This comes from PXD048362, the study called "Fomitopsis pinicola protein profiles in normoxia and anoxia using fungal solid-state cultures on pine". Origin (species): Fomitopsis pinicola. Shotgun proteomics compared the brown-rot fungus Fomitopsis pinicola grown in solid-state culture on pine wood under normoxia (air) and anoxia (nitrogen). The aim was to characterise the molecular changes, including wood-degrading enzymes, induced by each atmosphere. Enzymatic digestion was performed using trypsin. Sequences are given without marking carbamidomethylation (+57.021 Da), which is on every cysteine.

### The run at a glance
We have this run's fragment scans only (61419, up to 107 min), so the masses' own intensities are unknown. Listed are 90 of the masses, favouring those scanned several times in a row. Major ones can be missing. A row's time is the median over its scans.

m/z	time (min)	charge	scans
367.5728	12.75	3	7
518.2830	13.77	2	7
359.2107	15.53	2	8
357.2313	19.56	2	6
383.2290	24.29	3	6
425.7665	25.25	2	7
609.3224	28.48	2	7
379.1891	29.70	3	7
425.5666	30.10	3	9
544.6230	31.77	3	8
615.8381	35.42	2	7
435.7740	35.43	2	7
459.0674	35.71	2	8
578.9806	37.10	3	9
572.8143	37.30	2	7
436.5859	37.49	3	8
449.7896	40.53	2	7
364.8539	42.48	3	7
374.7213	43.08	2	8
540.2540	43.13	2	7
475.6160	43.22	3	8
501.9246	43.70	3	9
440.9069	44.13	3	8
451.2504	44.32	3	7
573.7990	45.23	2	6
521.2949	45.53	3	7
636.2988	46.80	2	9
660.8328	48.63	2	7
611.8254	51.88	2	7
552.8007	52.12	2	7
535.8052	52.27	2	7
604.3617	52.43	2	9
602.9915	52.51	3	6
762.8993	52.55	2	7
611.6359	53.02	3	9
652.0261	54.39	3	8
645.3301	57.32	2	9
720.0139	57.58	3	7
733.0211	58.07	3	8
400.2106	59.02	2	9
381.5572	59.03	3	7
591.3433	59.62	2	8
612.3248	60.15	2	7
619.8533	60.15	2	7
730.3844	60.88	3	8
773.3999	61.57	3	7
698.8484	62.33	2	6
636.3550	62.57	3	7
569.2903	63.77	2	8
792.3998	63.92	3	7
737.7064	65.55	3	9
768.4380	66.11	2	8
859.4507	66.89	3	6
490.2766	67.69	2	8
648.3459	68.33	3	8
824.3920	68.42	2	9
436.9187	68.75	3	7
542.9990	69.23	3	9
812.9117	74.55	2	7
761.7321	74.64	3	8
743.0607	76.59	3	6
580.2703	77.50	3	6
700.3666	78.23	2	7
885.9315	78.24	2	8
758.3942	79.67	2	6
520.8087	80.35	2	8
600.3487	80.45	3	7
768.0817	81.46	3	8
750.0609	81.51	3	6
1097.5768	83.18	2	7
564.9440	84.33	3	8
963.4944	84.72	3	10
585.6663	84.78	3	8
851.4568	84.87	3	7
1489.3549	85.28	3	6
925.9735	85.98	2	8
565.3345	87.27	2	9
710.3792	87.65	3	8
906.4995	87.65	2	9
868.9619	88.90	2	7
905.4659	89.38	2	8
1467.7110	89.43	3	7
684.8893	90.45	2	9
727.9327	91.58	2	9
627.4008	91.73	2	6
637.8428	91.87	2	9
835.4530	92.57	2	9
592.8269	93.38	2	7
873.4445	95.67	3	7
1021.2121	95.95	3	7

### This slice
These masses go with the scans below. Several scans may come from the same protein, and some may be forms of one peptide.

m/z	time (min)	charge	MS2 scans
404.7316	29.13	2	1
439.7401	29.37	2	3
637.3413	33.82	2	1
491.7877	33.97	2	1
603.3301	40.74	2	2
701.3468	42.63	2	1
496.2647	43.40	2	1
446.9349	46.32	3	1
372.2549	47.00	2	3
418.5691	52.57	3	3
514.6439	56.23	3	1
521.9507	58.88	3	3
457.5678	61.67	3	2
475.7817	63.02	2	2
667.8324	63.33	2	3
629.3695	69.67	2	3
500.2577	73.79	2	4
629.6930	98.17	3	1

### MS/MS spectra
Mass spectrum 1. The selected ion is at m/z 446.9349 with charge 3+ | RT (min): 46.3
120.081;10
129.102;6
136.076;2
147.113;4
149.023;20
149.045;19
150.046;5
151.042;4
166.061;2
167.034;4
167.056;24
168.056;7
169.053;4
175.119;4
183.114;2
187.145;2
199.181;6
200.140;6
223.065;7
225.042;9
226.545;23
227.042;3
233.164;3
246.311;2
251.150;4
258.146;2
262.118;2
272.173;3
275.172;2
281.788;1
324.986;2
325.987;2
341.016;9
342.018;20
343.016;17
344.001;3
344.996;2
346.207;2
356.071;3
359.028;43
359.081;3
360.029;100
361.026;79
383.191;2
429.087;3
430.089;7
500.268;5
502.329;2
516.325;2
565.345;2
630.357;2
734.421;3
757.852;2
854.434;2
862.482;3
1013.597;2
Identified fragments:
147.11  y1
275.17  y2
346.21  y3
734.42  y7
862.48  y8
500.27  y9(2+)
129.10  y1-H2O
258.15  y2-NH3
199.18  a2
120.08  imm(F)
Rank 1: LLLHQAGFLAQK
P(correct): 90%
Not ruled out: -
Protein: Urease (FOMPIDRAFT_1059782, S8FIT3, Fomitopsis schrenkii)

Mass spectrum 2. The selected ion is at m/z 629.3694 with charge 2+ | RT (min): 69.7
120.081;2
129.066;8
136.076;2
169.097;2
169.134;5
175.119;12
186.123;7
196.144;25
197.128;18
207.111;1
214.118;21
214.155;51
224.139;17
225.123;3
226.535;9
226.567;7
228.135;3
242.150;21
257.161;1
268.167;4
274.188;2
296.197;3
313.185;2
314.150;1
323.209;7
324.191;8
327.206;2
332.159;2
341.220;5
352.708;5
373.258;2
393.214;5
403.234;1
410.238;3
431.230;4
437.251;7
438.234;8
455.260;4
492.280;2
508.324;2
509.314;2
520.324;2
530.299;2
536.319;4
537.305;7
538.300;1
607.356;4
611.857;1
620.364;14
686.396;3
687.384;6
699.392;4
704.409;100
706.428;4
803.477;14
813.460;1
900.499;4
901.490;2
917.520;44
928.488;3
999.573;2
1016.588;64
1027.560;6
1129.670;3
Identified fragments:
175.12  y1
274.19  y2
373.26  y3
520.32  y4
607.36  y5
704.41  y6
352.71  y6(2+)
803.48  y7
917.52  y8
1016.59  y9
1129.67  y10
242.15  b2
341.22  b3
455.26  b4
257.16  y2-NH3
686.40  y6-H2O
687.38  y6-NH3
900.50  y8-NH3
224.14  b2-H2O
225.12  b2-NH3
323.21  b3-H2O
324.19  b3-NH3
437.25  b4-H2O
438.23  b4-NH3
536.32  b5-H2O
537.31  b5-NH3
214.16  a2
620.36  parent-H2O(2+)
169.13  int. VP-CO
186.12  int. VN-CO
197.13  int. VP
214.12  int. VN
313.19  int. VNV
314.15  int. PSF-H2O
332.16  int. PSF
410.24  int. VNVP
431.23  int. VPSF
530.30  int. PSFVV
120.08  imm(F)
Rank 1: QIVNVPSFVVR
P(correct): 99%
Not ruled out: -
Protein: Uncharacterized protein (FOMPIDRAFT_1024265, S8FM76, Fomitopsis schrenkii)

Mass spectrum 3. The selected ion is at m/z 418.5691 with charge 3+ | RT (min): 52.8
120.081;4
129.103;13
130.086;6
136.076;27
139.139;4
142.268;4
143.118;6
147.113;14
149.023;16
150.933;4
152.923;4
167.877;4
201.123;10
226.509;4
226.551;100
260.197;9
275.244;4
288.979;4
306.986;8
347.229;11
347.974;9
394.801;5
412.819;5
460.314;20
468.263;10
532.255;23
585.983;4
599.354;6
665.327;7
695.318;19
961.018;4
Identified fragments:
147.11  y1
260.20  y2
347.23  y3
460.31  y4
532.26  b4
695.32  b5
129.10  y1-H2O
130.09  y1-NH3
136.08  imm(Y)
Rank 1: M[+15.9949]RLDYVLSLK
P(correct): 99%
Not ruled out: -
Protein: Uncharacterized protein (FOMPIDRAFT_1024265, S8FM76, Fomitopsis schrenkii)

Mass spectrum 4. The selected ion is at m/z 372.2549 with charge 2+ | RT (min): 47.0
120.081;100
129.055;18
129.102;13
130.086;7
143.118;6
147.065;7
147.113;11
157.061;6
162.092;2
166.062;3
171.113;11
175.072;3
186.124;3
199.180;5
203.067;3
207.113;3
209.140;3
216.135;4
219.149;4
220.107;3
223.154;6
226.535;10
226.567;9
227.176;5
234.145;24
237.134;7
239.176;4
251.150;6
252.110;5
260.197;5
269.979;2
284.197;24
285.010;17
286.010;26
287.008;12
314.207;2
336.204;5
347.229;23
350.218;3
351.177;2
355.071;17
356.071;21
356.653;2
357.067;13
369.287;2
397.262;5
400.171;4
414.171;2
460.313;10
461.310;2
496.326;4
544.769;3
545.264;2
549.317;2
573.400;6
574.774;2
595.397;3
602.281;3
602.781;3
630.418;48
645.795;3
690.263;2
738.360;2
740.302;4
Identified fragments:
147.11  y1
234.15  y2
347.23  y3
460.31  y4
573.40  y5
630.42  y6
171.11  b2
284.20  b3
129.10  y1-H2O
130.09  y1-NH3
216.14  y2-H2O
143.12  a2
314.21  int. ILS
Rank 1: IGLILSK
P(correct): 98%
Not ruled out: -
Protein: Uncharacterized protein (FOMPIDRAFT_1024265, S8FM76, Fomitopsis schrenkii)

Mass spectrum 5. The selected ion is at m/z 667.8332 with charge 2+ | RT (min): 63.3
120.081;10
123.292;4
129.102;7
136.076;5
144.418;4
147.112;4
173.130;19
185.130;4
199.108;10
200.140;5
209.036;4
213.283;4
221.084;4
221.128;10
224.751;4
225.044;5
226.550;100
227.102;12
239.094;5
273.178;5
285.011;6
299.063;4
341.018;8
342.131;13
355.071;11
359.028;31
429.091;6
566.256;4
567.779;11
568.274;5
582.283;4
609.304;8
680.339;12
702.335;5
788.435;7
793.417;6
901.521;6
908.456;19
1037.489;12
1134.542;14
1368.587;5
Identified fragments:
609.30  y5
680.34  y6
793.42  y7
908.46  y8
1037.49  y9
1134.54  y10
567.78  y10(2+)
173.13  a2
342.13  int. PED
120.08  imm(F)
Rank 1: SIPEDLAFAESR
P(correct): 99%
Not ruled out: -
Protein: Urease (FOMPIDRAFT_1059782, S8FIT3, Fomitopsis schrenkii)

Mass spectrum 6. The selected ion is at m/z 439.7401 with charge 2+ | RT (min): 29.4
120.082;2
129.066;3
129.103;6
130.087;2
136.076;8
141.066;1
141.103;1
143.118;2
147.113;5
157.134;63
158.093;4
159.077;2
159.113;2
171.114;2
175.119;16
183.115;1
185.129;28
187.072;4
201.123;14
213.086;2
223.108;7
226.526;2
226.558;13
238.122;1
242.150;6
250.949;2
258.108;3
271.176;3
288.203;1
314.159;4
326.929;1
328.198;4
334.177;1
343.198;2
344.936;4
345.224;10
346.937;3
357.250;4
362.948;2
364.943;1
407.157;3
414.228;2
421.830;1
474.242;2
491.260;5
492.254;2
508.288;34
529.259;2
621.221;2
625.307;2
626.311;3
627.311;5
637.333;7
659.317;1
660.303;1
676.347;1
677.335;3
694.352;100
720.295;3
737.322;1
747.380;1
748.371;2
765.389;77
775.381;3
Identified fragments:
175.12  y1
288.20  y2
345.22  y3
508.29  y4
637.33  y5
694.35  y6
765.39  y7
185.13  b2
242.15  b3
158.09  y1-NH3
271.18  y2-NH3
328.20  y3-NH3
491.26  y4-NH3
676.35  y6-H2O
747.38  y7-H2O
157.13  a2
129.07  int. AG
143.12  int. GL-CO
159.08  int. GE-CO
171.11  int. GL
187.07  int. GE
258.11  int. AGE
334.18  int. YGL
407.16  int. GEYG
136.08  imm(Y)
Rank 1: LAGEYGLR
P(correct): 99%
Not ruled out: -
Protein: Uncharacterized protein (FOMPIDRAFT_1024265, S8FM76, Fomitopsis schrenkii)

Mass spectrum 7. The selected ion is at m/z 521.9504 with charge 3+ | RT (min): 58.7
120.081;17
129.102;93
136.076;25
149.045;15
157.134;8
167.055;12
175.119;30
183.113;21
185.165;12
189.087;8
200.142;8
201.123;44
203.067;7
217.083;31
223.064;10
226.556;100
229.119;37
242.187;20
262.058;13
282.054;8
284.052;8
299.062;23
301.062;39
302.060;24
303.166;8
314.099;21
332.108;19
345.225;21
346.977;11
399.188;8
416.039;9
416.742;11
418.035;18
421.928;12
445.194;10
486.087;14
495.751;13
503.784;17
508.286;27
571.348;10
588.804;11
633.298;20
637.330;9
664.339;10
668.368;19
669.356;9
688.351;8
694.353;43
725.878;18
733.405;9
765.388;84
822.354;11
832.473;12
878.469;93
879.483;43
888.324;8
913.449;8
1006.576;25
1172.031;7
Compared with scan 6, this peptide measures about 685.36 Da heavier. Recurring here: that scan's y1, y3, y4, y5, y6 and y7.
Identified fragments:
175.12  y1
345.23  y3
508.29  y4
637.33  y5
694.35  y6
765.39  y7
878.47  y8
1006.58  y9
503.78  y9(2+)
668.37  y12(2+)
725.88  y13(2+)
229.12  b2
445.19  b4
201.12  a2
314.10  int. DSE-H2O
332.11  int. DSE
136.08  imm(Y)
Rank 1: LDSELKLAGEYGLR
P(correct): 99%
Not ruled out: -
Protein: Uncharacterized protein (FOMPIDRAFT_1024265, S8FM76, Fomitopsis schrenkii)

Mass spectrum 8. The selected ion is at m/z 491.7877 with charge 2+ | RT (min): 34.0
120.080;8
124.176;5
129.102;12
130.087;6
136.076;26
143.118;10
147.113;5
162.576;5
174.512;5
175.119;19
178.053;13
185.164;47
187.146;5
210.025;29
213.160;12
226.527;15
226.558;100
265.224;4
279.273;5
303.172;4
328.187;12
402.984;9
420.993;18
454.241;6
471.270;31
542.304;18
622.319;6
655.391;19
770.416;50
Identified fragments:
175.12  y1
471.27  y4
542.30  y5
655.39  y6
770.42  y7
213.16  b2
328.19  b3
454.24  y4-NH3
185.16  a2
Rank 1: LVDLAPAQR
P(correct): 99%
Not ruled out: -
Protein: 1,3-beta-glucan synthase (FOMPIDRAFT_78799, S8EG21, Fomitopsis schrenkii)

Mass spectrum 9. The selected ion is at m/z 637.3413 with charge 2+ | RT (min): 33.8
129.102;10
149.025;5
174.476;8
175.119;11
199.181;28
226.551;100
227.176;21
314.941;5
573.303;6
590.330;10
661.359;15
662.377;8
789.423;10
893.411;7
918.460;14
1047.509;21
Identified fragments:
175.12  y1
590.33  y5
661.36  y6
789.42  y7
918.46  y8
1047.51  y9
227.18  b2
573.30  y5-NH3
199.18  a2
Rank 1: LLEEQASSLQR
P(correct): 99%
Not ruled out: -
Protein: Autophagy-related protein 11 (FOMPIDRAFT_152203, S8E689, Fomitopsis schrenkii)

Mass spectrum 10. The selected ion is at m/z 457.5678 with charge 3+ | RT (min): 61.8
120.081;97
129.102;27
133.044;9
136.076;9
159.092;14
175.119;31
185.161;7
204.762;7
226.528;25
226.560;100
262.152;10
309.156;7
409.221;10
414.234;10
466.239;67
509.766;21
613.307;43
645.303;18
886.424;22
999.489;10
Identified fragments:
175.12  y1
262.15  y2
409.22  y3
466.24  y4
613.31  y5
886.42  y7
999.49  y8
645.30  b6
414.23  int. GDKI
120.08  imm(F)
133.04  imm(C(cam))
Rank 1: AGDKICLFGFSR
P(correct): 99%
Not ruled out: -
Protein: T6SS Phospholipase effector Tle1-like catalytic domain-containing protein (FOMPIDRAFT_1022395, S8FQ71, Fomitopsis schrenkii)

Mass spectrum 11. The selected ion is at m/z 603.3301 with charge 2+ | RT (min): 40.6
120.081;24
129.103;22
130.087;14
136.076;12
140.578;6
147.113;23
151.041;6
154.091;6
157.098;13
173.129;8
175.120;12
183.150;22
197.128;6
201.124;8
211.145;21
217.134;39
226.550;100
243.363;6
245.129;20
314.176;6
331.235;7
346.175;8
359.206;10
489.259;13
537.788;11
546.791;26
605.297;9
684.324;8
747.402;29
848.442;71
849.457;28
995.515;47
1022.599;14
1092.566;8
Identified fragments:
147.11  y1
331.24  y3
747.40  y7
848.44  y8
995.52  y9
1092.57  y10
546.79  y10(2+)
211.15  b2
129.10  y1-H2O
130.09  y1-NH3
489.26  y9-H2O(2+)
537.79  y10-H2O(2+)
183.15  a2
217.13  int. PF-CO
245.13  int. PF
346.18  int. PFT
120.08  imm(F)
Rank 1: LPFTSSNQAIK
P(correct): 99%
Not ruled out: -
Protein: T6SS Phospholipase effector Tle1-like catalytic domain-containing protein (FOMPIDRAFT_1022395, S8FQ71, Fomitopsis schrenkii)

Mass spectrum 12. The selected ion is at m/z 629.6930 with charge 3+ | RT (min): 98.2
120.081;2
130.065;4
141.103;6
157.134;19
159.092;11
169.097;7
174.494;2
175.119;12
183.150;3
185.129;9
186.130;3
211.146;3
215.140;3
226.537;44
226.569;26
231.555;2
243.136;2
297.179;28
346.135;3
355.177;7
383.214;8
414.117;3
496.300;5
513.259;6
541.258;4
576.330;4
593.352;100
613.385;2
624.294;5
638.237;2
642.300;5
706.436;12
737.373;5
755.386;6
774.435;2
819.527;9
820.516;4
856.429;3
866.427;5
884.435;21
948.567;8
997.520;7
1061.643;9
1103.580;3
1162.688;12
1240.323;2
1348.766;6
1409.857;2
Identified fragments:
175.12  y1
383.21  y3
496.30  y4
593.35  y5
297.18  y5(2+)
706.44  y6
819.53  y7
948.57  y8
1061.64  y9
1162.69  y10
1348.77  y11
185.13  b2
576.33  y5-NH3
157.13  a2
141.10  int. AP-CO
169.10  int. AP
183.15  int. IP-CO
211.15  int. IP
215.14  int. TL
243.14  int. LE
355.18  int. PAW
541.26  int. PAWW
642.30  int. PAWWT
755.39  int. PAWWTL
159.09  imm(W)
Rank 1: LAPAWWTLEIIPLAHR
P(correct): 99%
Not ruled out: -
Protein: T6SS Phospholipase effector Tle1-like catalytic domain-containing protein (FOMPIDRAFT_1022395, S8FQ71, Fomitopsis schrenkii)

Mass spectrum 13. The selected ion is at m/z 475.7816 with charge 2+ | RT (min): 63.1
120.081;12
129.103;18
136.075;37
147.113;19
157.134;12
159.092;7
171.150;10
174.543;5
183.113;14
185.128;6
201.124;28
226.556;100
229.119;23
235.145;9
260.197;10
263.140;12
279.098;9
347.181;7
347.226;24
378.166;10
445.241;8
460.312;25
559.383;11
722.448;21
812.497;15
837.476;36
Relative to scan 3, this peptide measures about 303.14 Da lighter. Shared peaks include that scan's y1, y2, y3 and y4. Moved by the same mass: scan 3's b4 to 229.12 (b2 here).
Identified fragments:
147.11  y1
260.20  y2
347.23  y3
460.31  y4
559.38  y5
722.45  y6
837.48  y7
229.12  b2
129.10  y1-H2O
201.12  a2
235.15  int. YV-CO
263.14  int. YV
279.10  int. DY
378.17  int. DYV
136.08  imm(Y)
Rank 1: LDYVLSLK
P(correct): 99%
Not ruled out: -
Protein: Uncharacterized protein (FOMPIDRAFT_1024265, S8FM76, Fomitopsis schrenkii)

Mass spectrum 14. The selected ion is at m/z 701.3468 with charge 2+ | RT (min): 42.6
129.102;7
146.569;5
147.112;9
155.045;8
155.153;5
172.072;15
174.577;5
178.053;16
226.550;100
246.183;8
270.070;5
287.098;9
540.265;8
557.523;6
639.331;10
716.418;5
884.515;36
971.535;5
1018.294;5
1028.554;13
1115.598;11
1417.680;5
Identified fragments:
147.11  y1
246.18  y2
716.42  y6
884.52  y8
971.54  y9
1028.55  y10
1115.60  y11
172.07  b2
287.10  b3
129.10  y1-H2O
155.05  b2-NH3
270.07  b3-NH3
540.27  int. PALEE
639.33  int. PALEEV
Rank 1: GNDSGSPALEEVVK
P(correct): 99%
Not ruled out: -
Protein: Urease (FOMPIDRAFT_1059782, S8FIT3, Fomitopsis schrenkii)

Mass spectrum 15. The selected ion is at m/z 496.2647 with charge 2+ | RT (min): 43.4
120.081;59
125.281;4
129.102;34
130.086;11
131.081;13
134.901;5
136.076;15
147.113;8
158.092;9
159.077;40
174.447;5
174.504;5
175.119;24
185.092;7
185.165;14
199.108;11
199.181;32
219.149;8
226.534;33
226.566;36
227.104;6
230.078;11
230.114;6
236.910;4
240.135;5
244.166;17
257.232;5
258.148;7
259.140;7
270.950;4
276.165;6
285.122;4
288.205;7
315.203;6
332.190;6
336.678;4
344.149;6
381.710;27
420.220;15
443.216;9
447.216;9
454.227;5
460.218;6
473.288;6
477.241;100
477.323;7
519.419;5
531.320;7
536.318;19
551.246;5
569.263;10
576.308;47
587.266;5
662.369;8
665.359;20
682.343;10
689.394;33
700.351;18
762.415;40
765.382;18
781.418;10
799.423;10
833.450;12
Identified fragments:
175.12  y1
288.21  y2
536.32  y4
665.36  y5
762.42  y6
381.71  y6(2+)
833.45  y7
159.08  b2
230.11  b3
158.09  y1-NH3
131.08  a2
240.14  int. AAP
120.08  imm(F)
Rank 1: SAAPEFTLR
P(correct): 99%
Not ruled out: -
Protein: 1,3-beta-glucan synthase (FOMPIDRAFT_78799, S8EG21, Fomitopsis schrenkii)
Probably co-isolated: EKVDDIVLVGGSTR, charge 3, m/z 496.61; its peaks: y2 276.17, y4 420.22, y5 477.24, y6 576.31, b5 587.27, y7 689.39, b6 700.35, b7 799.42

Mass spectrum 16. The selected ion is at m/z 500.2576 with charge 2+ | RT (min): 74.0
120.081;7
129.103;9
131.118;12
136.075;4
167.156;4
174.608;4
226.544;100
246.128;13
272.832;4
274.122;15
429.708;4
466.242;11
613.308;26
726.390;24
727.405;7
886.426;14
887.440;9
Compared with scan 10, this peptide measures about 371.18 Da lighter. The peaks in common include scan 10's y4, y5 and y7. Moved by the same mass: scan 10's b6 to 274.12 (b2 here).
Identified fragments:
466.24  y4
613.31  y5
726.39  y6
886.43  y7
274.12  b2
246.13  a2
120.08  imm(F)
Rank 1: ICLFGFSR
P(correct): 99%
Not ruled out: -
Protein: T6SS Phospholipase effector Tle1-like catalytic domain-containing protein (FOMPIDRAFT_1022395, S8FQ71, Fomitopsis schrenkii)

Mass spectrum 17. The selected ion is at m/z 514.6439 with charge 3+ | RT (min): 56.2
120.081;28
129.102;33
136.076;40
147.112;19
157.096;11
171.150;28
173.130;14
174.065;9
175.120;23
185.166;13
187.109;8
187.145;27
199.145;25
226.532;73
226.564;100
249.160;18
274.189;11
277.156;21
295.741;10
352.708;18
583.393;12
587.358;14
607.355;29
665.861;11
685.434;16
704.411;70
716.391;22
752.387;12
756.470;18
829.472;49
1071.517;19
Compared with scan 2, this peptide measures about 284.19 Da heavier. Shared peaks include that scan's y1, y2, y5, y6 and y6(2+).
Identified fragments:
175.12  y1
274.19  y2
607.36  y5
704.41  y6
352.71  y6(2+)
157.10  b2
129.10  a2
120.08  imm(F)
Rank 1: VGKQIVNVPSFVVR
P(correct): 90%
Not ruled out: -
Protein: Uncharacterized protein (FOMPIDRAFT_1024265, S8FM76, Fomitopsis schrenkii)

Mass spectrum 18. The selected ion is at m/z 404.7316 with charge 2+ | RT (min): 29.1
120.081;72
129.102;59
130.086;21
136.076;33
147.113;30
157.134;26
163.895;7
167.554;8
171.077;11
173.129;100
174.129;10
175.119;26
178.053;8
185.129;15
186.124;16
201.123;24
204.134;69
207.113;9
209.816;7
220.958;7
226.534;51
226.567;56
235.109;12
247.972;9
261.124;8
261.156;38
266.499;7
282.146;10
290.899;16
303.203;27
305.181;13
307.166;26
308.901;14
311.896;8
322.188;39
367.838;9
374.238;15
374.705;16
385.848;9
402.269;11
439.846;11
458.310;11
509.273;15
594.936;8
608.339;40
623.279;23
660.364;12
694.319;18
Identified fragments:
147.11  y1
204.13  y2
261.16  y3
374.24  y4
608.34  y6
201.12  b2
129.10  y1-H2O
130.09  y1-NH3
186.12  y2-H2O
173.13  a2
136.08  imm(Y)
Rank 1: SLAYIGGK
P(correct): 98%
Not ruled out: -
Protein: 1,3-beta-glucan synthase (FOMPIDRAFT_78799, S8EG21, Fomitopsis schrenkii)

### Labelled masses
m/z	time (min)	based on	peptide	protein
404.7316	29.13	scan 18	SLAYIGGK	1,3-beta-glucan synthase (S8EG21)
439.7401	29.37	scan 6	LAGEYGLR	Uncharacterized protein (S8FM76)
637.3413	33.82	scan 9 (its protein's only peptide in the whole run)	LLEEQASSLQR	Autophagy-related protein 11 (S8E689) (rests on one peptide)
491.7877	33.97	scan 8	LVDLAPAQR	1,3-beta-glucan synthase (S8EG21)
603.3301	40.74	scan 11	LPFTSSNQAIK	T6SS Phospholipase effector Tle1-like catalytic domain-containing protein (S8FQ71)
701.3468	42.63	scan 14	GNDSGSPALEEVVK	Urease (S8FIT3)
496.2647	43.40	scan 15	SAAPEFTLR	1,3-beta-glucan synthase (S8EG21)
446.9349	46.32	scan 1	LLLHQAGFLAQK	Urease (S8FIT3)
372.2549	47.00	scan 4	IGLILSK	Uncharacterized protein (S8FM76)
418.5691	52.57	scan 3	M[+15.9949]RLDYVLSLK	Uncharacterized protein (S8FM76)
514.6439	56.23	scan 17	VGKQIVNVPSFVVR	Uncharacterized protein (S8FM76)
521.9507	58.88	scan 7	LDSELKLAGEYGLR	Uncharacterized protein (S8FM76)
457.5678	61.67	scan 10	AGDKICLFGFSR	T6SS Phospholipase effector Tle1-like catalytic domain-containing protein (S8FQ71)
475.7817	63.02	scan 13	LDYVLSLK	Uncharacterized protein (S8FM76)
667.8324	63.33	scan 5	SIPEDLAFAESR	Urease (S8FIT3)
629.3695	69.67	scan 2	QIVNVPSFVVR	Uncharacterized protein (S8FM76)
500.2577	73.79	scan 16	ICLFGFSR	T6SS Phospholipase effector Tle1-like catalytic domain-containing protein (S8FQ71)
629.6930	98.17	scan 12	LAPAWWTLEIIPLAHR	T6SS Phospholipase effector Tle1-like catalytic domain-containing protein (S8FQ71)

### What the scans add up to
- Scans 1, 5 and 14: 3 peptides of Urease (FOMPIDRAFT_1059782, S8FIT3, Fomitopsis schrenkii). These scans cover residues 11-22, 466-479 and 611-622 of its 855 residues.
- Scans 2, 3, 4, 6, 7, 13 and 17: 7 peptides of Uncharacterized protein (FOMPIDRAFT_1024265, S8FM76, Fomitopsis schrenkii). These scans cover residues 24-37, 45-51, 91-100 and 136-149 of its 192 residues.
- Scans 8, 15 and 18: 3 peptides of 1,3-beta-glucan synthase (FOMPIDRAFT_78799, S8EG21, Fomitopsis schrenkii). These scans cover residues 373-381, 879-887 and 1131-1138 of its 1777 residues.
- Scans 10, 11, 12 and 16: 4 peptides of T6SS Phospholipase effector Tle1-like catalytic domain-containing protein (FOMPIDRAFT_1022395, S8FQ71, Fomitopsis schrenkii). These scans cover residues 123-134, 210-220 and 442-457 of its 524 residues.